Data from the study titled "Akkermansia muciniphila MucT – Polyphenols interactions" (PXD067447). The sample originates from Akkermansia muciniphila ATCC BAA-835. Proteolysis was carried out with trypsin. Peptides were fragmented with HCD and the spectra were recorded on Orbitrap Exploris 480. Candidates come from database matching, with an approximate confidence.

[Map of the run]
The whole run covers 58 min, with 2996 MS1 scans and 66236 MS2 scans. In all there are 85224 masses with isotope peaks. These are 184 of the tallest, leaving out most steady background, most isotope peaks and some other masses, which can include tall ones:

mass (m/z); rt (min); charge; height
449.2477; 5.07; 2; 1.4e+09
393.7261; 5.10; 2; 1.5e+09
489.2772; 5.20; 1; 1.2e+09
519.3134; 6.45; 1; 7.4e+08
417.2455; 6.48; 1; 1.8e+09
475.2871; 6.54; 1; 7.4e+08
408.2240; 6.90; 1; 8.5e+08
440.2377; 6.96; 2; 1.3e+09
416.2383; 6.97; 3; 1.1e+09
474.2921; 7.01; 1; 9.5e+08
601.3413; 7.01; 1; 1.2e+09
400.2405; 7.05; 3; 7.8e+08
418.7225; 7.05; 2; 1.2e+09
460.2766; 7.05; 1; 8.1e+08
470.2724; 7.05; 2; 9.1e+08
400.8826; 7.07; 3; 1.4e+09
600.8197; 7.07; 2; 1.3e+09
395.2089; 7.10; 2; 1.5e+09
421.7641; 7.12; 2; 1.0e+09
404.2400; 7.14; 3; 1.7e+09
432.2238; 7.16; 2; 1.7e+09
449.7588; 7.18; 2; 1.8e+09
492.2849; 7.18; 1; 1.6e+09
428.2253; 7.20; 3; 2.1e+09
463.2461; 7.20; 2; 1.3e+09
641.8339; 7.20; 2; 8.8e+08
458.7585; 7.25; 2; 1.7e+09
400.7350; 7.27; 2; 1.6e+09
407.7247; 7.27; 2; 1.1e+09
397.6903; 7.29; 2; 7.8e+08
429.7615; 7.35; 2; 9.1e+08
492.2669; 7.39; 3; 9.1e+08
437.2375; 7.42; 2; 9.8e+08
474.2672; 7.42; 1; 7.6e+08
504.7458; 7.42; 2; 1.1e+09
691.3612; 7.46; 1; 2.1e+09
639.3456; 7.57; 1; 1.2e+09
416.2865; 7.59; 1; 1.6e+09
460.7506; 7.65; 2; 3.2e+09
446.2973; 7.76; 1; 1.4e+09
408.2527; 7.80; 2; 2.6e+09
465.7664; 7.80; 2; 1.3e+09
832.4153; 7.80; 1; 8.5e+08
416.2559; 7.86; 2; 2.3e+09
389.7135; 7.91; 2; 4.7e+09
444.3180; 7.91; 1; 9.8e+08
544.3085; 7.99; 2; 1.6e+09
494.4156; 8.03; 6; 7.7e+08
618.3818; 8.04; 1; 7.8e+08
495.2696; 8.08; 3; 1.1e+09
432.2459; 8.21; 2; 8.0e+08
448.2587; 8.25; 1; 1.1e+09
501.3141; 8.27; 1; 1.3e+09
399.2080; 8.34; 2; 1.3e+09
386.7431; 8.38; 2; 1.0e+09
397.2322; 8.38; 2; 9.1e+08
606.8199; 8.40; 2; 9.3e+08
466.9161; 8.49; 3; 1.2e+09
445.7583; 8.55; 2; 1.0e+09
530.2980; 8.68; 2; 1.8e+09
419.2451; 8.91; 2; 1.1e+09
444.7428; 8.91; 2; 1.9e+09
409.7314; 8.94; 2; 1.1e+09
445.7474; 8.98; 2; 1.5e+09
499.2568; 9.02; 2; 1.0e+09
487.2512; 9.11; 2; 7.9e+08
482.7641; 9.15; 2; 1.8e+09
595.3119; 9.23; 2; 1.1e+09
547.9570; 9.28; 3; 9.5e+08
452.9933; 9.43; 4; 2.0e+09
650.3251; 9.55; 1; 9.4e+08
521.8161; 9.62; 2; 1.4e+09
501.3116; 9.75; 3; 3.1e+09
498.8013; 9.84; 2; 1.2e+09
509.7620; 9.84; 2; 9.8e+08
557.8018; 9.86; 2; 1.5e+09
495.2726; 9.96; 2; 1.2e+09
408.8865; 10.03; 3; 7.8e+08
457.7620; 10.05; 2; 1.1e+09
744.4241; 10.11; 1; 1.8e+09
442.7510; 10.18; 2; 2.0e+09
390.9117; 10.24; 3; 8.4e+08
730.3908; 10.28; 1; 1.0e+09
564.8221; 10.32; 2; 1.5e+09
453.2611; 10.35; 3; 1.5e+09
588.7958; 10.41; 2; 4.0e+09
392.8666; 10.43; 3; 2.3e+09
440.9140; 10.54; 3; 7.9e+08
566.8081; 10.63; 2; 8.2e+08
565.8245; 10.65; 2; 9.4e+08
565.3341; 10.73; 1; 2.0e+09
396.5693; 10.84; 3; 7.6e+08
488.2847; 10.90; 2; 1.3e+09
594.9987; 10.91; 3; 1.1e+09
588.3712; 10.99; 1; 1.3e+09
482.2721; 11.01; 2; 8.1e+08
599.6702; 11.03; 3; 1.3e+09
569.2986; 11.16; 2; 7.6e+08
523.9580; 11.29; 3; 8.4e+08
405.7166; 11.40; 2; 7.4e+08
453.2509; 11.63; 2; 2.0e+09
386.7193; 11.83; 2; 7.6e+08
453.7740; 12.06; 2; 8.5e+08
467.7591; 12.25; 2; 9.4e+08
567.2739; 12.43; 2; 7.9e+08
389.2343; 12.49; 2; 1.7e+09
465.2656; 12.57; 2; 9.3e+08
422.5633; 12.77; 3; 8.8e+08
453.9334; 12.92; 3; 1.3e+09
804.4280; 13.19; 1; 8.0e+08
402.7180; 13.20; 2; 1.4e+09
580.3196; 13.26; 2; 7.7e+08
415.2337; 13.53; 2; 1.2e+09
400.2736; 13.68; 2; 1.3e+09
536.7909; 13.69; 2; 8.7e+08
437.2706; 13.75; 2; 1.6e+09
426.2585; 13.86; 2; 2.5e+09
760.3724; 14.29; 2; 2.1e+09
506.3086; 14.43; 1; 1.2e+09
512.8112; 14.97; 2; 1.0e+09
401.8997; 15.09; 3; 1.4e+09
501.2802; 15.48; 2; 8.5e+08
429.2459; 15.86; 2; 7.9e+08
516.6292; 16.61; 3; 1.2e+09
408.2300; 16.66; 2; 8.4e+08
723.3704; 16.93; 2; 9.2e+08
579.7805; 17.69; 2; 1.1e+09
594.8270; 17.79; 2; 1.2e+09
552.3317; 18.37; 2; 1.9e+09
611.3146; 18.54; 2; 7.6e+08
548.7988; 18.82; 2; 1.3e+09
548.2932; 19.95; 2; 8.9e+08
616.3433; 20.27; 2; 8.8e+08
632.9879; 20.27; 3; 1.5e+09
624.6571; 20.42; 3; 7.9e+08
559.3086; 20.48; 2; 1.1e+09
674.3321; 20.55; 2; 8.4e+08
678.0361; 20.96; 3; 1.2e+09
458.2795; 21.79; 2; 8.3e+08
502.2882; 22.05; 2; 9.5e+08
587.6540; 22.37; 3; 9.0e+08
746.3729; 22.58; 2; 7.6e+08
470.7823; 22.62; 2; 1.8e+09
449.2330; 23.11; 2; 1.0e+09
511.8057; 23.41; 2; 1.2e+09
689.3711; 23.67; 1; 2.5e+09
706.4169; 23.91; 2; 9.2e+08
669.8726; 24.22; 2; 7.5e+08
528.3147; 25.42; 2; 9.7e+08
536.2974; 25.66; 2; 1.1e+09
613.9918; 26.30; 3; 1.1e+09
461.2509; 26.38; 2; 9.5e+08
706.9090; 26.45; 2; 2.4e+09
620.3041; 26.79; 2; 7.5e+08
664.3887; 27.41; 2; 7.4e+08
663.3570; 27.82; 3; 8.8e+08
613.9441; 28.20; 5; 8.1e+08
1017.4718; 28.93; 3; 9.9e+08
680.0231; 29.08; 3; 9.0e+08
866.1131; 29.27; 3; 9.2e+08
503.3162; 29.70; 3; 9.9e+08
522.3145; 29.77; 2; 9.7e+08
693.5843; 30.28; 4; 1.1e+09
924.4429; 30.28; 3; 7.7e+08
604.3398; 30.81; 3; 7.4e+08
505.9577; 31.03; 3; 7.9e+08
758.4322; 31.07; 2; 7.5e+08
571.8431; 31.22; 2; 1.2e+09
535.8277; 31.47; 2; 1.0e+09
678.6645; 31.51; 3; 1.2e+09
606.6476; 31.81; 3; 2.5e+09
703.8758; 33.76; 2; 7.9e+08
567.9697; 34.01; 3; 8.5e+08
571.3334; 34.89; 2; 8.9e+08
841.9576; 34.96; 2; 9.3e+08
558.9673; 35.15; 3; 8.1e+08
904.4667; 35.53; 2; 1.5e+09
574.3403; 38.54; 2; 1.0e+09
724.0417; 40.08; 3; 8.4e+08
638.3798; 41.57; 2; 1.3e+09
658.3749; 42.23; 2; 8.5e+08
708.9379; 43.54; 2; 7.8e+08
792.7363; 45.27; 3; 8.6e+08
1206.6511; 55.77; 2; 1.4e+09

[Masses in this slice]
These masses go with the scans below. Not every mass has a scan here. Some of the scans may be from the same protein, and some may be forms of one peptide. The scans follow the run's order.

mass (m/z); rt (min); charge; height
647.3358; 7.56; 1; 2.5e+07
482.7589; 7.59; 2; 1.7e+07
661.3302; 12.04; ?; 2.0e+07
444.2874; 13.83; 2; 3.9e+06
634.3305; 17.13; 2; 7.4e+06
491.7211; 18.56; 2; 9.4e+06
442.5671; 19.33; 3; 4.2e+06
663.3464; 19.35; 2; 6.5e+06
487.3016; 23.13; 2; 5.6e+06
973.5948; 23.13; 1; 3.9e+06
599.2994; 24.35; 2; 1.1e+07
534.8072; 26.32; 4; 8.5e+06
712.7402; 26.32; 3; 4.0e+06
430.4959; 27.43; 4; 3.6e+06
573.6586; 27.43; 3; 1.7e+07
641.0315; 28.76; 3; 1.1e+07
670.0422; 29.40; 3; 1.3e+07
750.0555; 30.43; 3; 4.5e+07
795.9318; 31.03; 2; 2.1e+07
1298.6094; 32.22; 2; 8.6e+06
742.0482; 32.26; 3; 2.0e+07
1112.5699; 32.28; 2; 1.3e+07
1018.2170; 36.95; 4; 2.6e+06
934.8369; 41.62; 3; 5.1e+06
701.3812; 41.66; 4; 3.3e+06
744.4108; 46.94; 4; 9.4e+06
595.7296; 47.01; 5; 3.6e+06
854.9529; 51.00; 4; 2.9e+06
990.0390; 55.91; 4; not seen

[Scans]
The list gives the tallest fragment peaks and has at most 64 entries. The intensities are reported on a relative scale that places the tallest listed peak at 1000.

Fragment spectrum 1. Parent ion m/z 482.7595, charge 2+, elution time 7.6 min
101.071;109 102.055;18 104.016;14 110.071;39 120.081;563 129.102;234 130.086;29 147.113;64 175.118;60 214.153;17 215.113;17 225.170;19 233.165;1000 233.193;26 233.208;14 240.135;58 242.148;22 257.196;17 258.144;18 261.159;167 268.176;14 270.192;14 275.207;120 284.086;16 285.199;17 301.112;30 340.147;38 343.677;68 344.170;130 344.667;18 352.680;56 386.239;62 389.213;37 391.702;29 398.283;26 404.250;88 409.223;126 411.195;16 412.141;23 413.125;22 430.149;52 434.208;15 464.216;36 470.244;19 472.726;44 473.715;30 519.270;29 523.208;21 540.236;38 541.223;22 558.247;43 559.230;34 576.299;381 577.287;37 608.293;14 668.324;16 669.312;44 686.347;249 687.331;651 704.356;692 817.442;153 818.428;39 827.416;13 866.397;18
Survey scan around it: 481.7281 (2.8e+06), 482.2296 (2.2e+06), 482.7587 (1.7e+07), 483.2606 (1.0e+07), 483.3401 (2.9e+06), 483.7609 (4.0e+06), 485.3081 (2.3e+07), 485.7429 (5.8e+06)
Best match: FIQGDEKK
ID confidence: confident, 99%
Next best: none close
From: DUF4340 domain-containing protein (Amuc_0006, B2UL64)
Peak annotations:
101.071,immonium Q
102.055,immonium E
120.081,immonium F
129.102,y1-H2O
130.086,y1-NH3
147.113,y1
214.153,internal-IQ-CO
233.165,a2
240.135,internal-EK-H2O
242.148,internal-IQ
257.196,y2-H2O
258.144,internal-EK
261.159,b2
275.207,y2
301.112,internal-QGD
343.677,y6-H2O²⁺
344.170,y6-NH3²⁺
352.680,y6²⁺
386.239,y3-H2O
389.213,b3
404.250,y3
409.223,y7²⁺
576.299,y5
686.347,y6-H2O
687.331,y6-NH3
704.356,y6
817.442,y7

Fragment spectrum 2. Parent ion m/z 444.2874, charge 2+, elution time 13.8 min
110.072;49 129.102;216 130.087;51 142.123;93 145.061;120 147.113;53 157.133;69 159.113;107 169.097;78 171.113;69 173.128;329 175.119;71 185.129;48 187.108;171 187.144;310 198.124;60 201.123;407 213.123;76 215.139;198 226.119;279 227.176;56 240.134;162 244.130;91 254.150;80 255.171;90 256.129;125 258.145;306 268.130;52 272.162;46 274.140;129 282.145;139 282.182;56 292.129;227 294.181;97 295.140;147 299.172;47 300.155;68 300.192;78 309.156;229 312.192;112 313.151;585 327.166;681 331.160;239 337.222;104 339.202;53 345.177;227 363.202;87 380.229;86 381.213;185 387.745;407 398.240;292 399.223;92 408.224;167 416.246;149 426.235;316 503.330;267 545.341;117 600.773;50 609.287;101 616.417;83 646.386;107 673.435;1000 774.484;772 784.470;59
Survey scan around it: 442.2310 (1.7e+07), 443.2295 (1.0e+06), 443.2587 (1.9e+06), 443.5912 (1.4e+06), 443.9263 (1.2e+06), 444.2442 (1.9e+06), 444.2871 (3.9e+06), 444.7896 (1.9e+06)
Best match: ITGLSIRK
ID confidence: confident, 99%
Next best: none close
From: DUF4340 domain-containing protein (Amuc_0006, B2UL64)
Peak annotations:
129.102,y1-H2O
130.087,y1-NH3
147.113,y1
187.144,a2
215.139,b2
240.134,internal-GLS-H2O
254.150,b3-H2O
258.145,internal-GLS
272.162,b3
337.222,y6²⁺
387.745,y7²⁺
503.330,y4
616.417,y5
673.435,y6
774.484,y7

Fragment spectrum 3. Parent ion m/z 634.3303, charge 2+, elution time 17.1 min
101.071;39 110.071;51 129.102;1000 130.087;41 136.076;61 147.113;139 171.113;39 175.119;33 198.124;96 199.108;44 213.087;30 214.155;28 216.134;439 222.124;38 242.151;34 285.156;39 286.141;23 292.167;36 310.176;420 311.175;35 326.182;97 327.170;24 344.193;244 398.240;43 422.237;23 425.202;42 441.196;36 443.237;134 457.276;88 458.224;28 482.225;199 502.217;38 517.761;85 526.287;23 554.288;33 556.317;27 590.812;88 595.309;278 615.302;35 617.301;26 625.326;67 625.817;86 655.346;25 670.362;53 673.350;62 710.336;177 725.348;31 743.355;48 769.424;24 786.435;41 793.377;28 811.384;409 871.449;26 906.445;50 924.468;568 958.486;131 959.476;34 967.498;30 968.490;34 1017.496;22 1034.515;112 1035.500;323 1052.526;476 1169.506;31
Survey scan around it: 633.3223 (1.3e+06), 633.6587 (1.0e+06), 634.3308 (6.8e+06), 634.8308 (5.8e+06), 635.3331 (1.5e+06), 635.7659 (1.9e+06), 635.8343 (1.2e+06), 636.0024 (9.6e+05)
Best match: SKQLTDIGDYK
ID confidence: confident, 99%
Next best: none close
From: DUF4340 domain-containing protein (Amuc_0006, B2UL64)
Peak annotations:
101.071,immonium Q
129.102,y1-H2O
130.087,y1-NH3
136.076,immonium Y
147.113,y1
171.113,internal-IG
198.124,b2-H2O
199.108,b2-NH3
214.155,internal-QL-CO
216.134,b2
242.151,internal-QL
286.141,internal-DIG
292.167,y2-H2O
310.176,y2
326.182,b3-H2O
327.170,b3-NH3
344.193,b3
422.237,b8²⁺
425.202,y3
457.276,b4
458.224,internal-QLTD
482.225,y4
517.761,y9-H2O²⁺
590.812,y10²⁺
595.309,y5
625.326,parent-H2O²⁺
625.817,parent-NH3²⁺
655.346,b6-H2O
673.350,b6
710.336,y6
786.435,b7
793.377,y7-H2O
811.384,y7
924.468,y8
958.486,b9
1034.515,y9-H2O
1035.500,y9-NH3
1052.526,y9

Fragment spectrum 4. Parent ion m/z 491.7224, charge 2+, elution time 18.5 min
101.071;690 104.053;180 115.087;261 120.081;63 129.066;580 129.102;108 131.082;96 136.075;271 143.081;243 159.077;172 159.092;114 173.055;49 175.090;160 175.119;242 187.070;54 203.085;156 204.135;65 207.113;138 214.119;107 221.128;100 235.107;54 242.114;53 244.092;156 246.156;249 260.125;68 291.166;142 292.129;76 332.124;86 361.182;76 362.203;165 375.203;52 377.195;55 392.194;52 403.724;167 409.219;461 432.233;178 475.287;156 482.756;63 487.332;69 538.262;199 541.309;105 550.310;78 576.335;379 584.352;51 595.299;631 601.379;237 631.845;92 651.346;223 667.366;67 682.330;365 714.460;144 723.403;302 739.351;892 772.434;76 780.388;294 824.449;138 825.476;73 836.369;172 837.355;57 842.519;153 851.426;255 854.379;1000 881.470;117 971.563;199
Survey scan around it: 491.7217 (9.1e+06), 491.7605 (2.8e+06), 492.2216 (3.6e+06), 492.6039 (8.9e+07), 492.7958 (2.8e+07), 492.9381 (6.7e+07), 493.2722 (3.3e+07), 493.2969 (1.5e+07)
Best match: GADGSWYAR
ID confidence: confident, 99%
Next best: none close
From: DUF4340 domain-containing protein (Amuc_0006, B2UL64)
Peak annotations:
101.071,a2
129.066,b2
136.075,immonium Y
159.092,immonium W
173.055,internal-DG
175.119,y1
187.070,internal-AD
207.113,internal-YA-CO
235.107,internal-YA
244.092,b3
246.156,y2
392.194,y3-NH3
409.219,y3
595.299,y4
682.330,y5
739.351,y6
836.369,y7-H2O
837.355,y7-NH3
854.379,y7
Apparently also in the isolation window: TGTFTLASGK (2+), giving b2 159.077, y2 204.135, b3 260.125, y3 291.166, y4 362.203, y5 475.287, y6 576.335, y7 723.403, y8 824.449, y9 881.470

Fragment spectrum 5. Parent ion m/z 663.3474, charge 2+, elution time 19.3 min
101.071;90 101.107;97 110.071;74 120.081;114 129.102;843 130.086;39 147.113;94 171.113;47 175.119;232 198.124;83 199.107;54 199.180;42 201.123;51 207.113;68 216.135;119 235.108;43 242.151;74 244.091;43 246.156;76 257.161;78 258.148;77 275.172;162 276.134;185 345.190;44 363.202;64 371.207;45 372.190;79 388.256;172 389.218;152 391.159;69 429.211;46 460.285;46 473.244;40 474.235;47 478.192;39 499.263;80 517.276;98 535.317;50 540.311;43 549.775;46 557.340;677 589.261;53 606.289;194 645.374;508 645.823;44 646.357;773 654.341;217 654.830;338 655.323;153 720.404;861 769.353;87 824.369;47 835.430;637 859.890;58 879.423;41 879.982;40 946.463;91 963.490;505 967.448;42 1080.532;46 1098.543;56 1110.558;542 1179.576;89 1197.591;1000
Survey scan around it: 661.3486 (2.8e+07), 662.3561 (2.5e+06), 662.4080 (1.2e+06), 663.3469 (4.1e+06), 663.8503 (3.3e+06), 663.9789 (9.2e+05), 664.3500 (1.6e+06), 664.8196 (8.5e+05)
Best match: KSFQDYPTIAR
ID confidence: confident, 99%
Next best: none close
From: DUF4340 domain-containing protein (Amuc_0006, B2UL64)
Peak annotations:
101.071,immonium Q
101.107,a1
120.081,immonium F
175.119,y1
198.124,b2-H2O
199.107,b2-NH3
207.113,internal-SF-CO
216.135,b2
235.108,internal-SF
244.091,internal-QD
246.156,y2
276.134,internal-FQ
345.190,b3-H2O
363.202,b3
391.159,internal-FQD
460.285,y4
474.235,b4-NH3
478.192,internal-SFQD
540.311,y5-NH3
557.340,y5
589.261,b5-NH3
606.289,b5
654.341,parent-H2O²⁺
654.830,parent-NH3²⁺
720.404,y6
769.353,b6
835.430,y7
946.463,y8-NH3
963.490,y8
967.448,b8
1080.532,b9
1110.558,y9
1179.576,y10-H2O
1197.591,y10

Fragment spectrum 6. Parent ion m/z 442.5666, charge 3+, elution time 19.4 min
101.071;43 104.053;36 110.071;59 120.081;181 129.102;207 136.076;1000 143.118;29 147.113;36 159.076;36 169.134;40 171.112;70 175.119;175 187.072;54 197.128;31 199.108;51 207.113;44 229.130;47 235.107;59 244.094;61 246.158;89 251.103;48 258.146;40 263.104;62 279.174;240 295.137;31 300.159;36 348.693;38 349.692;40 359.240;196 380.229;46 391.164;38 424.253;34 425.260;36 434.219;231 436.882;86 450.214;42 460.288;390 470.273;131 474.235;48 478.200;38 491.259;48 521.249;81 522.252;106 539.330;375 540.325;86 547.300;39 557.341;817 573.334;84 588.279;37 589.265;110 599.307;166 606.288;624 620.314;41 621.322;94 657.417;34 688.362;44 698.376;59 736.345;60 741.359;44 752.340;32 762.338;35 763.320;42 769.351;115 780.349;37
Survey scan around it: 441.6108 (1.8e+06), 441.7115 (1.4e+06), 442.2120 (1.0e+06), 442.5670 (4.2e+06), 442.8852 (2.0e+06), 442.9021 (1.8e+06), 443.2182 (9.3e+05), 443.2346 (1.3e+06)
Same neutral mass as scan 5, at another charge and at about the same time. Shared peaks include scan 5's b5, b6, y1, y2, y4 and y5.
Best match: KSFQDYPTIAR
ID confidence: confident, 99%
Next best: none close
From: DUF4340 domain-containing protein (Amuc_0006, B2UL64)
Peak annotations:
101.071,immonium Q
120.081,immonium F
136.076,immonium Y
175.119,y1
199.108,b2-NH3
207.113,internal-SF-CO
229.130,y2-NH3
235.107,internal-SF
244.094,internal-QD
246.158,y2
279.174,y5²⁺
295.137,b5-NH3²⁺
359.240,y3
391.164,internal-FQD
460.288,y4
474.235,b4-NH3
491.259,b4
539.330,y5-H2O
557.341,y5
588.279,b5-H2O
589.265,b5-NH3
606.288,b5
741.359,a6
769.351,b6

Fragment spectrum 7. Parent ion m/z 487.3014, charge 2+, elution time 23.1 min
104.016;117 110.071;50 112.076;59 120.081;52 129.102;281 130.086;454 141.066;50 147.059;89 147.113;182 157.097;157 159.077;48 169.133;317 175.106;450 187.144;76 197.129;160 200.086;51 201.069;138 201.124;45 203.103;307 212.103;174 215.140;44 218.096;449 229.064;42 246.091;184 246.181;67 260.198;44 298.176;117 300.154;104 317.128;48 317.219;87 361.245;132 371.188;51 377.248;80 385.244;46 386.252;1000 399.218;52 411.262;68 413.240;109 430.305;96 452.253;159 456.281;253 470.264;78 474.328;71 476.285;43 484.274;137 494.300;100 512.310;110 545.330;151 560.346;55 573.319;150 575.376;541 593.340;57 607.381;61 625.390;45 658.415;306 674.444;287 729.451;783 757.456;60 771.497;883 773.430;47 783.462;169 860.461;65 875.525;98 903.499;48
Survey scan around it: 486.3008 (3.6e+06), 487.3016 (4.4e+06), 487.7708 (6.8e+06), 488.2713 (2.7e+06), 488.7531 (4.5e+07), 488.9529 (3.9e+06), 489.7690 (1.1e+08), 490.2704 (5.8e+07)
Best match: TTPVTITLK
ID confidence: confident, 99%
Next best: none close
From: DUF4340 domain-containing protein (Amuc_0006, B2UL64)
Peak annotations:
129.102,y1-H2O
130.086,y1-NH3
147.113,y1
169.133,internal-PV-CO
175.106,a2
187.144,internal-TI-CO
197.129,internal-PV
201.124,internal-VT
203.103,b2
215.140,internal-TI
260.198,y2
298.176,internal-TPV
300.154,b3
361.245,y3
377.248,y7-H2O²⁺
386.252,y7²⁺
411.262,internal-PVTI
474.328,y4
512.310,internal-PVTIT
575.376,y5
625.390,internal-PVTITL
674.444,y6
771.497,y7

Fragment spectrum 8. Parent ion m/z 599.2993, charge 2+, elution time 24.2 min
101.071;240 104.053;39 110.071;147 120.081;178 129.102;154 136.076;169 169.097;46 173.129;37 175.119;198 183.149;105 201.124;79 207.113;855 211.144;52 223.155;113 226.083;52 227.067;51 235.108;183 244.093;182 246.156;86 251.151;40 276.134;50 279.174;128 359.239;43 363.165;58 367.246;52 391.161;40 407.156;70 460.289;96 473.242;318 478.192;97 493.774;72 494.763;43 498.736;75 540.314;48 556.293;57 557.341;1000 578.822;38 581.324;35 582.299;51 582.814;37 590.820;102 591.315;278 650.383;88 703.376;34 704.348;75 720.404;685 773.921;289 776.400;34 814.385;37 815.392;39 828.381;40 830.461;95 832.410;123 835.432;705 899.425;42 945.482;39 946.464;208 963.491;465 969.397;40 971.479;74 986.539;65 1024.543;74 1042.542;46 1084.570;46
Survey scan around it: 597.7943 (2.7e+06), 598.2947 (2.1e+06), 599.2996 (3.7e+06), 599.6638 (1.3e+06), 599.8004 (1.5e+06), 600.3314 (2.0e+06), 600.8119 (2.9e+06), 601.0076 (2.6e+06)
Against scan 6, this peptide measures about 128.09 Da lighter. Recurring here: that scan's y1, y2, y3, y4, y5 and y5²⁺. Moved by the same mass: that scan's b4 to 363.165 (b3 here), b5 to 478.192 (b4 here).
Best match: SFQDYPTIAR
ID confidence: confident, 99%
Next best: none close
From: DUF4340 domain-containing protein (Amuc_0006, B2UL64)
Peak annotations:
101.071,immonium Q
120.081,immonium F
136.076,immonium Y
175.119,y1
207.113,a2
235.108,b2
244.093,internal-QD
246.156,y2
276.134,internal-FQ
279.174,y5²⁺
359.239,y3
363.165,b3
391.161,internal-FQD
407.156,internal-QDY
460.289,y4
473.242,y8-H2O²⁺
478.192,b4
540.314,y5-NH3
557.341,y5
703.376,y6-NH3
720.404,y6
835.432,y7
945.482,y8-H2O
946.464,y8-NH3
963.491,y8

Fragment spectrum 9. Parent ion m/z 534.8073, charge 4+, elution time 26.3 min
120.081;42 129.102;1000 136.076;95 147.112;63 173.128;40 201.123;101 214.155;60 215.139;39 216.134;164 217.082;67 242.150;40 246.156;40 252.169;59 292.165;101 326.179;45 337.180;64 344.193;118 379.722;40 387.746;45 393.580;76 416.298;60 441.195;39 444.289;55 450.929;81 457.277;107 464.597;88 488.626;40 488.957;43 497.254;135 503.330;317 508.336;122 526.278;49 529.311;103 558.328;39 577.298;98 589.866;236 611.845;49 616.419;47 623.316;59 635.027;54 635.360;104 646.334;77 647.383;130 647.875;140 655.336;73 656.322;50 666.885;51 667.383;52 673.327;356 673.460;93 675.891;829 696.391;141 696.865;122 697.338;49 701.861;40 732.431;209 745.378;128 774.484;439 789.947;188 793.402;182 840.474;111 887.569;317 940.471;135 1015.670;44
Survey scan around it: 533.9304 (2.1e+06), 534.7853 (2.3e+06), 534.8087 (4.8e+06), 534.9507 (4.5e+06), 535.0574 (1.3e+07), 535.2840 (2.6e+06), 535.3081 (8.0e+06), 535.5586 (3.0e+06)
Relative to scan 3, this peptide measures about 868.55 Da heavier. Recurring here: that scan's b2, b3, b4 and y1.
Best match: SKQLTDIGDYKITGLSIRK
ID confidence: confident, 99%
Next best: none close
From: DUF4340 domain-containing protein (Amuc_0006, B2UL64)
Peak annotations:
129.102,y1-H2O
136.076,immonium Y
147.112,y1
173.128,internal-LS-CO
201.123,internal-LS
214.155,internal-QL-CO
215.139,internal-LT
216.134,b2
217.082,internal-TD
242.150,internal-QL
252.169,y4²⁺
292.165,internal-YK
326.179,b3-H2O
337.180,b6²⁺
344.193,b3
387.746,y7²⁺
393.580,y10³⁺
416.298,y3
444.289,y8²⁺
450.929,y12³⁺
457.277,b4
488.626,y13³⁺
488.957,y13³⁺ M+1
503.330,y4
508.336,y9²⁺
558.328,b5
589.866,y10²⁺
616.419,y5
647.383,y11²⁺
655.336,b6-H2O
656.322,b6-NH3
666.885,y12-H2O²⁺
667.383,y12-NH3²⁺
675.891,y12²⁺
732.431,y13²⁺
774.484,y7
789.947,y14²⁺
840.474,y15²⁺
887.569,y8
940.471,b9-H2O
1015.670,y9

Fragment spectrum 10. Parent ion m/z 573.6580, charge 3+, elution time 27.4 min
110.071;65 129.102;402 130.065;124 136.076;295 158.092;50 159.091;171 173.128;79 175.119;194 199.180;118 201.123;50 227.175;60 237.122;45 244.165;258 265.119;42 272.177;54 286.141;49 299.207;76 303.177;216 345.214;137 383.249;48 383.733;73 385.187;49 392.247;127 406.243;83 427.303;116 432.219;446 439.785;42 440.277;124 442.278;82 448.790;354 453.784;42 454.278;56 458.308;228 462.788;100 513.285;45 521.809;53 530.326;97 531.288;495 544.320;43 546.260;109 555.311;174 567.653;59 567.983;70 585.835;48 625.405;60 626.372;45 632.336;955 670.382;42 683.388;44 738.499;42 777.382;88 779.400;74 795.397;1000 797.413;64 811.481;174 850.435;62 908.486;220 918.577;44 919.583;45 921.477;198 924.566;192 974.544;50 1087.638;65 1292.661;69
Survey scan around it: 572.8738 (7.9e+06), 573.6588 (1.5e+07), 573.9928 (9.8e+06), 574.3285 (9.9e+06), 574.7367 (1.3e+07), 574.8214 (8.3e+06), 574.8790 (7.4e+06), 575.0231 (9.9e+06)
Best match: KGIKPTWLYTVEGAR
ID confidence: confident, 99%
Next best: none close
From: DUF4340 domain-containing protein (Amuc_0006, B2UL64)
Peak annotations:
136.076,immonium Y
158.092,y1-NH3
159.091,immonium W
173.128,internal-TV-CO
175.119,y1
201.123,internal-TV
237.122,internal-YT-CO
265.119,internal-YT
286.141,internal-VEG
299.207,b3
303.177,y3
385.187,internal-PTW
406.243,b7²⁺
427.303,b4
432.219,y4
453.784,b8-H2O²⁺
454.278,b8-NH3²⁺
462.788,b8²⁺
513.285,internal-KPTW
531.288,y5
544.320,b9²⁺
567.653,parent-H2O³⁺
567.983,parent-NH3³⁺
585.835,b10-H2O²⁺
625.405,b6
632.336,y6
777.382,y7-H2O
795.397,y7
811.481,b7
908.486,y8
924.566,b8
1087.638,b9
1292.661,y11

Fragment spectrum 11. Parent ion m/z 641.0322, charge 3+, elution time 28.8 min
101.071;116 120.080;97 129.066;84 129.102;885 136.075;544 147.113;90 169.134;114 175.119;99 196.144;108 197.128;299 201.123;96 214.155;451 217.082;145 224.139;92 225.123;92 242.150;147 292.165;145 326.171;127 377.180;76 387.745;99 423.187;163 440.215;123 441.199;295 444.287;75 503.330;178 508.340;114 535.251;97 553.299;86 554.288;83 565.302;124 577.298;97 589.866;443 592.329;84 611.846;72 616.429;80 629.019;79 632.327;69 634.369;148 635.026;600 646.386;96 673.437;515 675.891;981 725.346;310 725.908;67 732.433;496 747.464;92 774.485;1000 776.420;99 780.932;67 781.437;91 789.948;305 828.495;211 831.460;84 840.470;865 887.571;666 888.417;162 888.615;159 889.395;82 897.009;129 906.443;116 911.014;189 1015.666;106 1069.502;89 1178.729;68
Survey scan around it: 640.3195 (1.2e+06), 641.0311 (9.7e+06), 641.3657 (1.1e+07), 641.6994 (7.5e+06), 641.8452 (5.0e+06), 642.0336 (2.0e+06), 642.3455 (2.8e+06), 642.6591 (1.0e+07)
Compared with scan 9, this peptide measures about 215.13 Da lighter. Shared peaks include scan 9's y8²⁺, y9, y9²⁺, y10²⁺, y12²⁺, y13²⁺, y14²⁺ and y15²⁺. Shifted by that mass: that scan's b4 to 242.150 (b2 here).
Best match: QLTDIGDYKITGLSIRK
ID confidence: confident, 99%
Next best: none close
From: DUF4340 domain-containing protein (Amuc_0006, B2UL64)
Peak annotations:
101.071,a1
129.102,y1-H2O
136.075,immonium Y
147.113,y1
201.123,internal-LS
214.155,a2
217.082,internal-TD
224.139,b2-H2O
225.123,b2-NH3
242.150,b2
292.165,internal-YK
326.171,b3-NH3
387.745,y7²⁺
440.215,b4-H2O
441.199,b4-NH3
444.287,y8²⁺
503.330,y4
508.340,y9²⁺
553.299,b5-H2O
554.288,b5-NH3
565.302,b10-H2O²⁺
589.866,y10²⁺
635.026,parent-H2O³⁺
673.437,y6
675.891,y12²⁺
725.346,b7-H2O
732.433,y13²⁺
774.485,y7
781.437,y14-NH3²⁺
789.948,y14²⁺
831.460,y15-H2O²⁺
840.470,y15²⁺
887.571,y8
888.417,b8-H2O
889.395,b8-NH3
897.009,y16²⁺
1015.666,y9
1178.729,y10

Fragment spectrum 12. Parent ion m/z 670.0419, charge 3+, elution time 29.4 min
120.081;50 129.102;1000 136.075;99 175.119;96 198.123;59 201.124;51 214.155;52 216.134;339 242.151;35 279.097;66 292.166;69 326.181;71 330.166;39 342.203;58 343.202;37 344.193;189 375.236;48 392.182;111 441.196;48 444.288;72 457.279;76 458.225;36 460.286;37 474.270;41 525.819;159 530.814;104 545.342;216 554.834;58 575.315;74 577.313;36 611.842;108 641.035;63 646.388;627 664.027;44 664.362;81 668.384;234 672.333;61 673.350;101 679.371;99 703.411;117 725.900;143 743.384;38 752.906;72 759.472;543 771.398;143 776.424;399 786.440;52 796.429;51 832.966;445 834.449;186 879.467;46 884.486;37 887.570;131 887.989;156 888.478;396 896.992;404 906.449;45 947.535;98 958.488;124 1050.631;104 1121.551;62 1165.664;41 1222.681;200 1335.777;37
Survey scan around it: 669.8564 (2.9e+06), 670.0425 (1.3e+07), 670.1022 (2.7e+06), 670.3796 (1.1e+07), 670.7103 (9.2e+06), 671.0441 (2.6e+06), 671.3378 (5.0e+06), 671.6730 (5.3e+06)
Compared with scan 9, the neutral mass is about 128.10 Da lighter. Recurring here: that scan's b2, b3 and b4. Shifted by that mass, divided by the ion's charge: scan 9's y4 to 375.236 (y3 here), y7 to 646.388 (y6 here), y8 to 759.472 (y7 here), y9 to 887.570 (y8 here), y9²⁺ to 444.288 (y8²⁺ here).
Best match: SKQLTDIGDYKITGLSIR
ID confidence: confident, 99%
Next best: none close
From: DUF4340 domain-containing protein (Amuc_0006, B2UL64)
Peak annotations:
136.075,immonium Y
175.119,y1
198.123,b2-H2O
201.124,internal-LS
214.155,internal-QL-CO
216.134,b2
242.151,internal-QL
279.097,internal-DY
292.166,internal-YK
326.181,b3-H2O
330.166,internal-LTD
344.193,b3
375.236,y3
444.288,y8²⁺
457.279,b4
458.225,internal-QLTD
525.819,y9²⁺
545.342,y5
611.842,y11²⁺
641.035,y17³⁺
646.388,y6
664.362,parent-NH3³⁺
668.384,y12²⁺
673.350,b6
725.900,y13²⁺
759.472,y7
776.424,y14²⁺
786.440,b7
832.966,y15²⁺
887.570,y8
887.989,y16-H2O²⁺
888.478,y16-NH3²⁺
896.992,y16²⁺
958.488,b9
1050.631,y9
1121.551,b10
1165.664,y10
1222.681,y11
1335.777,y12

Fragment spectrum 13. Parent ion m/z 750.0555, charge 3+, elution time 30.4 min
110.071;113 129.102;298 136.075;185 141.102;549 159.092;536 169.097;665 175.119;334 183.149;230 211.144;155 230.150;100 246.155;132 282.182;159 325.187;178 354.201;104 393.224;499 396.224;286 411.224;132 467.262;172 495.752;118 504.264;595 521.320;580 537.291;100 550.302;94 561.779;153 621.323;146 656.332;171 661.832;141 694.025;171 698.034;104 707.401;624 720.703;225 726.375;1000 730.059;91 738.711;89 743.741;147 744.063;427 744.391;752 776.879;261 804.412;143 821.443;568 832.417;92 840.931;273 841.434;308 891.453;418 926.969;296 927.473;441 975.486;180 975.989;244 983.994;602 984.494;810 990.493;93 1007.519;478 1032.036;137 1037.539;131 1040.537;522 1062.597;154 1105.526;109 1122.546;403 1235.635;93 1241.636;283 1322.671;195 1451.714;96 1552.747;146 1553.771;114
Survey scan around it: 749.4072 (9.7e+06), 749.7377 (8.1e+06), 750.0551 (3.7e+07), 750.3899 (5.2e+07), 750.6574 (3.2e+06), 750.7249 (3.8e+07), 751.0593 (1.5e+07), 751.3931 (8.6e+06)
Best match: TYLPQNPKAVEWIQQNYR
ID confidence: tentative, 60%
Next best: none close
From: Sel1 repeat family protein (AMLFYP55_01442, A0A6N2VAS3), if the peptide is right
Peak annotations:
136.075,immonium Y
159.092,immonium W
175.119,y1
411.224,y6²⁺
495.752,y7-NH3²⁺
504.264,y7²⁺
744.063,parent-H2O³⁺
744.391,parent-NH3³⁺
804.412,y6-NH3
821.443,y6
927.473,y15-NH3²⁺
990.493,y7-NH3
1007.519,y7
1037.539,b17²⁺
1235.635,y9

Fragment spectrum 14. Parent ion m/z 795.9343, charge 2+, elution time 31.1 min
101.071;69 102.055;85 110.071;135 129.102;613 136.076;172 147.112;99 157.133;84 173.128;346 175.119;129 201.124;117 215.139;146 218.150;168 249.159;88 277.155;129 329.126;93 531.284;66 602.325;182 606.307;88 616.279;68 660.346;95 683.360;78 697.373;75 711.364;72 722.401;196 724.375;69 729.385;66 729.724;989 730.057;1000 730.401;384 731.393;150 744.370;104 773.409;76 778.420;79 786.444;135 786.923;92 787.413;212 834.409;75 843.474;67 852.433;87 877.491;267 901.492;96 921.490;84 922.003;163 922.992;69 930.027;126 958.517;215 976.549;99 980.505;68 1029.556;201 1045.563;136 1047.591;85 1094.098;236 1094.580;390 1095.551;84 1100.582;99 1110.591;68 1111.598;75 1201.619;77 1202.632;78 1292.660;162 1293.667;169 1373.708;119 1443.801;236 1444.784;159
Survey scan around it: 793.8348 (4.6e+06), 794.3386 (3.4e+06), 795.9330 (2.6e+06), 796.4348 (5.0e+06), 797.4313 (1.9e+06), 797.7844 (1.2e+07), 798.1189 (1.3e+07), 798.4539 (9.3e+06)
Against scan 10, this peptide measures about 128.10 Da lighter. Shared peaks include scan 10's y1, y5 and y11.
Best match: GIKPTWLYTVEGAR
ID confidence: fairly confident, 90%
Next best: none close
From: DUF4340 domain-containing protein (Amuc_0006, B2UL64)
Peak annotations:
102.055,immonium E
136.076,immonium Y
175.119,y1
531.284,y5
786.923,parent-H2O²⁺
787.413,parent-NH3²⁺
1094.580,y9
1292.660,y11
1293.667,y11 M+1

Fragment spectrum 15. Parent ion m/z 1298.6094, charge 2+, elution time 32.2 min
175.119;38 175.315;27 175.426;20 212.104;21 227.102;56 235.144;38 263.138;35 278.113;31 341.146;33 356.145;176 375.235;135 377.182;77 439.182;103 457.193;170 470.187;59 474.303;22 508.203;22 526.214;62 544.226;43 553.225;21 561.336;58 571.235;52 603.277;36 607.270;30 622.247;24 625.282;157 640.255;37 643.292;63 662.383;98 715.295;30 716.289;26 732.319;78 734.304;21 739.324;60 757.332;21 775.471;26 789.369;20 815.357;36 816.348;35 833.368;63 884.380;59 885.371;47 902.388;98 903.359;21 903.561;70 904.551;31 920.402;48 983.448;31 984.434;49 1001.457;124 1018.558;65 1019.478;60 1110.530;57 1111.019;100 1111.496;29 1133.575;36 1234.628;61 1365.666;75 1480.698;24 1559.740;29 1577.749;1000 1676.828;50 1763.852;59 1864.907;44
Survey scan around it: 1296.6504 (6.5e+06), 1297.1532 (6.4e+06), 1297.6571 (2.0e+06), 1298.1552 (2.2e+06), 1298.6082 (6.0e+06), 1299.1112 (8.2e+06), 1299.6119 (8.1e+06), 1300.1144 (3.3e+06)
Best match: VYNPEETSVPDMTDDQITSVSIR
ID confidence: confident, 99%
Next best: none close
From: DUF4340 domain-containing protein (Amuc_0006, B2UL64)
Peak annotations:
175.119,y1
212.104,internal-NP
227.102,internal-PE
235.144,a2
263.138,b2
278.113,internal-YN
341.146,internal-NPE
356.145,internal-PEE
375.235,y3
377.182,b3
457.193,internal-PEET
470.187,internal-NPEE
474.303,y4
544.226,internal-PEETS
561.336,y5
603.277,b5
643.292,internal-PEETSV
662.383,y6
715.295,b6-NH3
732.319,b6
775.471,y7
789.369,y14²⁺
815.357,b7-H2O
816.348,b7-NH3
833.368,b7
902.388,b8-H2O
920.402,b8
1001.457,b9-H2O
1018.558,y9
1019.478,b9
1110.530,y20²⁺
1133.575,y10
1234.628,y11
1365.666,y12
1480.698,y13
1559.740,y14-H2O
1577.749,y14
1676.828,y15
1763.852,y16
1864.907,y17

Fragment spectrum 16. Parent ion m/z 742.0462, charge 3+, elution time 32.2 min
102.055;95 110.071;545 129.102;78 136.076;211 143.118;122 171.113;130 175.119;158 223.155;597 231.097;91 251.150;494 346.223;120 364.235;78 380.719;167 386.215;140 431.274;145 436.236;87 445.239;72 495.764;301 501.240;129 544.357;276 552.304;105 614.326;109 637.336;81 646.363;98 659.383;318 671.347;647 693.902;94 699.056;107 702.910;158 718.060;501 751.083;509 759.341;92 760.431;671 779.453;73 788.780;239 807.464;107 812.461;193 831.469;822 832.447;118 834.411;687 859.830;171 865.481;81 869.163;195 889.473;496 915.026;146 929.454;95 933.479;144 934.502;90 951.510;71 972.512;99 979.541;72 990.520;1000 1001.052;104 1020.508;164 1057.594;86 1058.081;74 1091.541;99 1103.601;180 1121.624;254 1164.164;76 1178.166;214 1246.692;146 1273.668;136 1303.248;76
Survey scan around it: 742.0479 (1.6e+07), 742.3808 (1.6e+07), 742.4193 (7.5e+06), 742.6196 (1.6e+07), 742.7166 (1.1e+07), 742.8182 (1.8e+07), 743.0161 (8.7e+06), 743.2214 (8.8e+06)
Best match: VAGFASDKVTDLSVYGLDNPR
ID confidence: confident, 99%
Next best: none close
From: DUF4340 domain-containing protein (Amuc_0006, B2UL64)
Peak annotations:
136.076,immonium Y
143.118,a2
171.113,b2
175.119,y1
386.215,y3
501.240,y4
614.326,y5
671.347,y6
834.411,y7
933.479,y8
1020.508,y9
1091.541,b11
Apparently also in the isolation window: HILYTHRIEKLPLVDEHGVLAGLITETDIQKR (5+), giving b2 251.150, b3 364.235, y3 431.274, y4 544.357, y5 659.383, y6 760.431, y7 889.473, y8 990.520, y9 1103.601

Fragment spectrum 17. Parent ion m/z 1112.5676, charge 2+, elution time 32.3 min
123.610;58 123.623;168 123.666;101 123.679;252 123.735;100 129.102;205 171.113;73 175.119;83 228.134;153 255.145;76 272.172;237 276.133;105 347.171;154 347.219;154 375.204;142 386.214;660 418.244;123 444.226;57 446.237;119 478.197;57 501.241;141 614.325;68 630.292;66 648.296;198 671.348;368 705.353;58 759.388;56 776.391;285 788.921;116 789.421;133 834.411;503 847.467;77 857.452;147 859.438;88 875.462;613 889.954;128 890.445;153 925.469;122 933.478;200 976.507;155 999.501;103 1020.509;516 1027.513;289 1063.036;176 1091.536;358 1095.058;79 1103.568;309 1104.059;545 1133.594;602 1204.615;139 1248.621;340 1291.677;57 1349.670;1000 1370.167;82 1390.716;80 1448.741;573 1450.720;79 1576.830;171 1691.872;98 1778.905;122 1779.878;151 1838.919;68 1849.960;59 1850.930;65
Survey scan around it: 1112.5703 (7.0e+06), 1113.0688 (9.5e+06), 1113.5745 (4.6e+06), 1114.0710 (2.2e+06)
The same neutral mass as scan 16, in a different charge state and at about the same time. Shared peaks include that scan's y1, y3, y4, y5, y6, y7, y8 and y9.
Best match: VAGFASDKVTDLSVYGLDNPR
ID confidence: confident, 99%
Next best: none close
From: DUF4340 domain-containing protein (Amuc_0006, B2UL64)
Peak annotations:
171.113,b2
175.119,y1
228.134,b3
255.145,y2-NH3
272.172,y2
276.133,internal-AGF
347.171,internal-AGFA
375.204,b4
386.214,y3
418.244,a5
446.237,b5
501.241,y4
614.325,y5
630.292,b7-H2O
648.296,b7
671.348,y6
776.391,b8
788.921,y14²⁺
789.421,y14²⁺ M+1
834.411,y7
847.467,a9
857.452,b9-H2O
875.462,b9
889.954,y16²⁺
925.469,y17²⁺
933.478,y8
976.507,b10
1020.509,y9
1027.513,y19²⁺
1063.036,y20²⁺
1091.536,b11
1103.568,parent-H2O²⁺
1104.059,parent-NH3²⁺
1133.594,y10
1204.615,b12
1248.621,y11
1349.670,y12
1390.716,b14
1448.741,y13
1576.830,y14
1691.872,y15
1778.905,y16
1838.919,b18

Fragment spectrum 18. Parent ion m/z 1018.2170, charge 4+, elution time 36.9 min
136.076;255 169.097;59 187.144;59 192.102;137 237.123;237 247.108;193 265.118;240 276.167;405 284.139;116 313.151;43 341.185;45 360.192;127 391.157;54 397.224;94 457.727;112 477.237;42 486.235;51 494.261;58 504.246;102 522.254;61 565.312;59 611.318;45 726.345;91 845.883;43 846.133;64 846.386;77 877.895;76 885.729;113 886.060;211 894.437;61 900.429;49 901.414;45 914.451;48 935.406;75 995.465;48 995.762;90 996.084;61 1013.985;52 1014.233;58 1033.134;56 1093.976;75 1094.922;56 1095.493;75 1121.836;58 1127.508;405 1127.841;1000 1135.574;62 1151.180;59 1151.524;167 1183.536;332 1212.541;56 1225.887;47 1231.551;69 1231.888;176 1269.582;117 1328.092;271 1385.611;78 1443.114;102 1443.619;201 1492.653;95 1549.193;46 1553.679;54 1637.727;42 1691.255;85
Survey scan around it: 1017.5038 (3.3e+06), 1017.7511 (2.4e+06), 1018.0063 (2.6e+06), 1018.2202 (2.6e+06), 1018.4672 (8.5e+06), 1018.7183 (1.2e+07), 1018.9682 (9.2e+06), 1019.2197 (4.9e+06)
Best match: YTLGSPAPWLVDDPENKTTDDTTYMQTDFYGRDTR
ID confidence: fairly confident, 90%
Next best: none close
From: DUF4340 domain-containing protein (Amuc_0006, B2UL64)
Peak annotations:
136.076,immonium Y
169.097,internal-PA
237.123,a2
247.108,b2-H2O
265.118,b2
276.167,y2
284.139,internal-PW
313.151,internal-GSPA
360.192,b3-H2O
397.224,internal-PWL
457.727,y7²⁺
494.261,a5
504.246,b5-H2O
522.254,b5
565.312,internal-PAPWL
611.318,internal-PWLVD
726.345,internal-PWLVDD
877.895,y14²⁺
885.729,y22³⁺
886.060,y22³⁺ M+1
914.451,y7
935.406,y15²⁺
1033.134,y26³⁺
1093.976,y18²⁺
1127.508,y28³⁺
1127.841,y28³⁺ M+1
1151.180,y29³⁺
1151.524,y29³⁺ M+1
1183.536,y30³⁺
1212.541,y31³⁺
1231.551,y32³⁺
1231.888,y32³⁺ M+1
1328.092,y22²⁺
1385.611,y23²⁺
1443.114,y24²⁺
1443.619,y24²⁺ M+1
1492.653,y25²⁺
1549.193,y26²⁺

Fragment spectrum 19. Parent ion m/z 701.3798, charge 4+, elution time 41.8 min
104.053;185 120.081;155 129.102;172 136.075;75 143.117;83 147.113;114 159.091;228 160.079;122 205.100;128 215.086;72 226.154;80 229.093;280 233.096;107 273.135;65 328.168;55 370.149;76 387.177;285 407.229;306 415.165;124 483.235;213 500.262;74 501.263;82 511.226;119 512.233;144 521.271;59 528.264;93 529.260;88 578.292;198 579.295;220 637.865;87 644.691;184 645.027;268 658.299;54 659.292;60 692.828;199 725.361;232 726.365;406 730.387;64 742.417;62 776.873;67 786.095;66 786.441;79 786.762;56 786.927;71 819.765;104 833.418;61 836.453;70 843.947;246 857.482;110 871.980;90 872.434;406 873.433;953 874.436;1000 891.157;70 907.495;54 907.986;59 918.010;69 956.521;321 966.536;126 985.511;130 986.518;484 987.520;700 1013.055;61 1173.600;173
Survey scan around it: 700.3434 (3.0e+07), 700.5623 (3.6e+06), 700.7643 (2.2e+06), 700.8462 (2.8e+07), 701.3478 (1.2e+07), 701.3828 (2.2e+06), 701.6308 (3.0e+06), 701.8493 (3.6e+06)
Best match: MTLTMSLLPKPGEEPRPPVTVFFSK
ID confidence: fairly confident, 90%
Next best: none close
From: DUF4340 domain-containing protein (Amuc_0006, B2UL64)
Peak annotations:
104.053,immonium M
120.081,immonium F
129.102,y1-H2O
147.113,y1
205.100,a2
215.086,b2-H2O
233.096,b2
328.168,b3-H2O
637.865,y11²⁺
742.417,y20³⁺
786.095,y21³⁺
843.947,y15²⁺
857.482,y23³⁺
891.157,y24³⁺
907.495,y8-NH3
907.986,y16²⁺
956.521,y17²⁺
1013.055,y18²⁺
Apparently also in the isolation window: GGNWLFFGNPYK (2+), giving b3 229.093, y3 407.229, y4 521.271, y5 578.292, y6 725.361, y7 872.434, y8 985.511

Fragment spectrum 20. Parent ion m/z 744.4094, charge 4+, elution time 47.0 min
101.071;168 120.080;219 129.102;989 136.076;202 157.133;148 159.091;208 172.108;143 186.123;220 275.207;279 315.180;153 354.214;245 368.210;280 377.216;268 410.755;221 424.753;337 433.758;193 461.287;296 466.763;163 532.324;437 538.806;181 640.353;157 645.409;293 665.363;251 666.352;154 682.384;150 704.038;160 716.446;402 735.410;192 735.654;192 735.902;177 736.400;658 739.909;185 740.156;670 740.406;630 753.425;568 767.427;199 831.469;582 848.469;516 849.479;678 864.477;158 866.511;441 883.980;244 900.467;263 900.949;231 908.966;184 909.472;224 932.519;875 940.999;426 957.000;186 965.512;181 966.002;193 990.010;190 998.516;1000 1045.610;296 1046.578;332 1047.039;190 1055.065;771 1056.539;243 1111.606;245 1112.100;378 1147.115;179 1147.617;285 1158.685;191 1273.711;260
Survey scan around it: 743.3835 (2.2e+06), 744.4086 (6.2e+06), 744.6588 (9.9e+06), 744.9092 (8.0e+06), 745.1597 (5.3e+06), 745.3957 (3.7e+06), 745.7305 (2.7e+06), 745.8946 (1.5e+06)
Best match: QAGKPTVAILDNAYMKDLLTDALAWKK
ID confidence: confident, 99%
Next best: none close
From: DUF4340 domain-containing protein (Amuc_0006, B2UL64)
Peak annotations:
101.071,a1
129.102,y1-H2O
136.076,immonium Y
159.091,immonium W
172.108,a2
186.123,internal-GK
275.207,y2
315.180,internal-WK
354.214,internal-AGKP
368.210,b8-H2O²⁺
377.216,b8²⁺
424.753,b9-H2O²⁺
433.758,b9²⁺
461.287,y3
466.763,y8²⁺
532.324,y4
538.806,b11-H2O²⁺
640.353,b13²⁺
645.409,y5
665.363,b7-NH3
682.384,b7
716.446,y6
735.410,b8-H2O
736.400,b8-NH3
739.909,parent-H2O⁴⁺
740.156,parent-NH3⁴⁺
740.406,parent-NH3⁴⁺ M+1
753.425,b8
831.469,y7
848.469,y14²⁺
849.479,b9-NH3
866.511,b9
883.980,y15²⁺
908.966,b17²⁺
909.472,b17²⁺ M+1
932.519,y8
940.999,y16²⁺
957.000,b18-NH3²⁺
965.512,b18²⁺
990.010,y17-NH3²⁺
998.516,y17²⁺
1045.610,y9
1055.065,y18²⁺
1111.606,y19²⁺
1112.100,y19²⁺ M+1
1147.115,y20²⁺
1147.617,y20²⁺ M+1
1158.685,y10
1273.711,y11

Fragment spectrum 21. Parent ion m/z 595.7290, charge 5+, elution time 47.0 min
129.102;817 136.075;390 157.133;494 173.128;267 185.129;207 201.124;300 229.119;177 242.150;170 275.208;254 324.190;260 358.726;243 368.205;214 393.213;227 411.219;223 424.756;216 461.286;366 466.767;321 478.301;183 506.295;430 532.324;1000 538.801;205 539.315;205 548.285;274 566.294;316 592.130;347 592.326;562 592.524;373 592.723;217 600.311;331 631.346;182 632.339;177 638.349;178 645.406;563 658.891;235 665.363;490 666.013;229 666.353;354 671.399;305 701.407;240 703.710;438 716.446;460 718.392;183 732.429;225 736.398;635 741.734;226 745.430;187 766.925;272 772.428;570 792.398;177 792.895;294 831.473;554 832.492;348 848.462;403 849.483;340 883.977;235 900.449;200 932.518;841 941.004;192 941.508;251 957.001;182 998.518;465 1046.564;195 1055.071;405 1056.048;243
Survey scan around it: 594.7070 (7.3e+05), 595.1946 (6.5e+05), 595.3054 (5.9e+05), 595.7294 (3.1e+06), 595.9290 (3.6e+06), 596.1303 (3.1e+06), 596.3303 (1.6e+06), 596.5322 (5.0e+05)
Same neutral mass as scan 20, in a different charge state and at about the same time. Shared peaks include that scan's y7, y8, y8²⁺, y14²⁺, y15²⁺, y16²⁺, y17²⁺ and y18²⁺.
Best match: QAGKPTVAILDNAYMKDLLTDALAWKK
ID confidence: confident, 99%
Next best: none close
From: DUF4340 domain-containing protein (Amuc_0006, B2UL64)
Peak annotations:
129.102,y1-H2O
136.075,immonium Y
157.133,internal-AI-CO
173.128,internal-TV-CO
185.129,internal-AI
201.124,internal-TV
229.119,internal-LD
275.208,y2
358.726,y6²⁺
368.205,b8-H2O²⁺
424.756,b9-H2O²⁺
461.286,y3
466.767,y8²⁺
532.324,y4
538.801,b11-H2O²⁺
566.294,b6-NH3
592.130,parent-H2O⁵⁺
592.326,parent-NH3⁵⁺
592.524,parent-NH3⁵⁺ M+1
592.723,parent-NH3⁵⁺ M+2
631.346,b13-H2O²⁺
645.406,y5
665.363,b7-NH3
666.013,y17³⁺
666.353,y17³⁺ M+1
701.407,y12²⁺
703.710,y18³⁺
716.446,y6
736.398,b8-NH3
766.925,y13²⁺
831.473,y7
848.462,y14²⁺
849.483,b9-NH3
883.977,y15²⁺
900.449,b17-NH3²⁺
932.518,y8
941.004,y16²⁺
941.508,y16²⁺ M+1
957.001,b18-NH3²⁺
998.518,y17²⁺
1055.071,y18²⁺

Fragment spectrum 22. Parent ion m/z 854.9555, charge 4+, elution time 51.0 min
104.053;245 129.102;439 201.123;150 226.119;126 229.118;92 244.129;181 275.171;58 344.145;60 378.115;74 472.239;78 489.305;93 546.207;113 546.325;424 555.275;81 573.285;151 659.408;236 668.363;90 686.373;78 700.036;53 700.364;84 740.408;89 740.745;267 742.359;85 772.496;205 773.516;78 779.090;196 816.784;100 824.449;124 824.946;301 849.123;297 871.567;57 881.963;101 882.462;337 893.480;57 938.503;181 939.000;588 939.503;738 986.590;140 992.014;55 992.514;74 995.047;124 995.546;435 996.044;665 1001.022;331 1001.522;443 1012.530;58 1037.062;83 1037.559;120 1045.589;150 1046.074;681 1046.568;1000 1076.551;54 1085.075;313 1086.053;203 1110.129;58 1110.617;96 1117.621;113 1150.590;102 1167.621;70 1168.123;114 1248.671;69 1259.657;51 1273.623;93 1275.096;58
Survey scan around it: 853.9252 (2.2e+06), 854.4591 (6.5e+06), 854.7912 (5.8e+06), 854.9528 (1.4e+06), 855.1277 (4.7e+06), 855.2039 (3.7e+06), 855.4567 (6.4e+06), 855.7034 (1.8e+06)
Best match: KTPGSPWKITYPLSLDTDPAMMDVLLGTLQK
ID confidence: fairly confident, 90%
Next best: none close
From: DUF4340 domain-containing protein (Amuc_0006, B2UL64)
Peak annotations:
104.053,immonium M
129.102,y1-H2O
275.171,y2
378.115,internal-MMD
489.305,y4
546.207,internal-PAMMD
546.325,y5
659.408,y6
700.036,b19³⁺
700.364,y13-NH3²⁺
772.496,y7
871.567,y8
986.590,y9
992.014,b18-H2O²⁺
992.514,b18-NH3²⁺
1001.022,b18²⁺
1001.522,b18²⁺ M+1
1076.551,b20-NH3²⁺
1085.075,b20²⁺
1117.621,y10
1150.590,b21²⁺
1248.671,y11
1273.623,b23²⁺
Apparently also in the isolation window: DLDKTILDTNLEAAYEIARQLR (3+), giving b2 229.118, b3 344.145, b4 472.239, b5 573.285, b6 686.373

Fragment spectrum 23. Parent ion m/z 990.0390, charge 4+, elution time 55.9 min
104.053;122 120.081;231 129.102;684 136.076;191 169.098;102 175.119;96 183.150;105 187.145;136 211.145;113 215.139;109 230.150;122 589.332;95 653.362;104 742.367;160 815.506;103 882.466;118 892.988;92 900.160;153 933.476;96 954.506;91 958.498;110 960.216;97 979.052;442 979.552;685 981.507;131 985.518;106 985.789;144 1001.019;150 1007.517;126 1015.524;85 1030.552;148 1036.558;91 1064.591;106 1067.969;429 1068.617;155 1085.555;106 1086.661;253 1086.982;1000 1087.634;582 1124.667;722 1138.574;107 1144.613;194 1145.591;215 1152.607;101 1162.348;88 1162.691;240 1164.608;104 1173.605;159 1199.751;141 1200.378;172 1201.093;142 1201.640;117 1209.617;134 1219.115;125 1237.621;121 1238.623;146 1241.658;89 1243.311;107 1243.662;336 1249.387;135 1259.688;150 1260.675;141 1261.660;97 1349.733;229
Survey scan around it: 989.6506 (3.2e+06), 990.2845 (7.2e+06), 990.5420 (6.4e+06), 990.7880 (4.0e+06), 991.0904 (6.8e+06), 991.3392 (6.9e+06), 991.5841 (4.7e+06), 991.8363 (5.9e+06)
Compared with scan 22, the neutral mass is about 540.33 Da heavier. Shared peaks include that scan's b18²⁺. Moved by the same mass: that scan's y2 to 815.506 (y7 here), y5 to 1086.661 (y10 here), y6 to 1199.751 (y11 here).
Best match: KTPGSPWKITYPLSLDTDPAMMDVLLGTLQKLTAVR
ID confidence: fairly confident, 90%
Next best: none close
From: DUF4340 domain-containing protein (Amuc_0006, B2UL64)
Peak annotations:
104.053,immonium M
136.076,immonium Y
175.119,y1
230.150,b2
815.506,y7
882.466,b8
892.988,b16²⁺
900.160,y25³⁺
954.506,y26³⁺
979.052,y18²⁺
979.552,y18²⁺ M+1
985.518,parent-H2O⁴⁺
985.789,parent-NH3⁴⁺
1001.019,b18²⁺
1036.558,y19²⁺
1086.661,y10
1144.613,y21²⁺
1199.751,y11
1241.658,b11-H2O
1243.311,y34³⁺
1259.688,b11
1261.660,b35³⁺
1349.733,y25²⁺

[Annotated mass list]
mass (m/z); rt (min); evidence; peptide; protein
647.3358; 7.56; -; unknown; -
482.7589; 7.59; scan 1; FIQGDEKK; DUF4340 domain-containing protein (B2UL64)
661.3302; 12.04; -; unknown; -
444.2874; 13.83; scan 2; ITGLSIRK; DUF4340 domain-containing protein (B2UL64)
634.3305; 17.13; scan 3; SKQLTDIGDYK; DUF4340 domain-containing protein (B2UL64)
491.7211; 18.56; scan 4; GADGSWYAR; DUF4340 domain-containing protein (B2UL64)
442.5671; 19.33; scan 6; KSFQDYPTIAR; DUF4340 domain-containing protein (B2UL64)
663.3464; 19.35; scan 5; KSFQDYPTIAR; DUF4340 domain-containing protein (B2UL64)
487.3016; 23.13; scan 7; TTPVTITLK; DUF4340 domain-containing protein (B2UL64)
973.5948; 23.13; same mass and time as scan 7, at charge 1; TTPVTITLK; DUF4340 domain-containing protein (B2UL64)
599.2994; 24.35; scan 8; SFQDYPTIAR; DUF4340 domain-containing protein (B2UL64)
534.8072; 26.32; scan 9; SKQLTDIGDYKITGLSIRK; DUF4340 domain-containing protein (B2UL64)
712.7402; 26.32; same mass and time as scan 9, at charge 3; SKQLTDIGDYKITGLSIRK; DUF4340 domain-containing protein (B2UL64)
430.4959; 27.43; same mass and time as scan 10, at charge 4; KGIKPTWLYTVEGAR; DUF4340 domain-containing protein (B2UL64)
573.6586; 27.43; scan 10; KGIKPTWLYTVEGAR; DUF4340 domain-containing protein (B2UL64)
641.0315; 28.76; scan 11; QLTDIGDYKITGLSIRK; DUF4340 domain-containing protein (B2UL64)
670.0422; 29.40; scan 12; SKQLTDIGDYKITGLSIR; DUF4340 domain-containing protein (B2UL64)
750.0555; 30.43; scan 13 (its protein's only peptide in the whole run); TYLPQNPKAVEWIQQNYR (uncertain); Sel1 repeat family protein (A0A6N2VAS3), if the peptide is right (rests on one peptide)
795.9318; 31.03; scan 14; GIKPTWLYTVEGAR; DUF4340 domain-containing protein (B2UL64)
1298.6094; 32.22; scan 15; VYNPEETSVPDMTDDQITSVSIR; DUF4340 domain-containing protein (B2UL64)
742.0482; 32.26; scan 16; VAGFASDKVTDLSVYGLDNPR; DUF4340 domain-containing protein (B2UL64)
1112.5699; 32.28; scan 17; VAGFASDKVTDLSVYGLDNPR; DUF4340 domain-containing protein (B2UL64)
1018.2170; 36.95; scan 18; YTLGSPAPWLVDDPENKTTDDTTYMQTDFYGRDTR; DUF4340 domain-containing protein (B2UL64)
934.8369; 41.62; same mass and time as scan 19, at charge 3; MTLTMSLLPKPGEEPRPPVTVFFSK; DUF4340 domain-containing protein (B2UL64)
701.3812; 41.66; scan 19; MTLTMSLLPKPGEEPRPPVTVFFSK; DUF4340 domain-containing protein (B2UL64)
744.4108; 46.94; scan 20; QAGKPTVAILDNAYMKDLLTDALAWKK; DUF4340 domain-containing protein (B2UL64)
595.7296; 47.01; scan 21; QAGKPTVAILDNAYMKDLLTDALAWKK; DUF4340 domain-containing protein (B2UL64)
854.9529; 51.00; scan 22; KTPGSPWKITYPLSLDTDPAMMDVLLGTLQK; DUF4340 domain-containing protein (B2UL64)
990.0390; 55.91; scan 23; KTPGSPWKITYPLSLDTDPAMMDVLLGTLQKLTAVR; DUF4340 domain-containing protein (B2UL64)

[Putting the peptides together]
- Scans 1, 2, 3, 4, 5, 6, 7, 8, 9, 10, 11, 12, 14, 15, 16, 17, 18, 19, 20, 21, 22 and 23: 19 peptides of DUF4340 domain-containing protein (Amuc_0006, B2UL64). These scans cover residues 125-133, 148-182, 231-289, 364-414 and 435-516 of its 684 residues.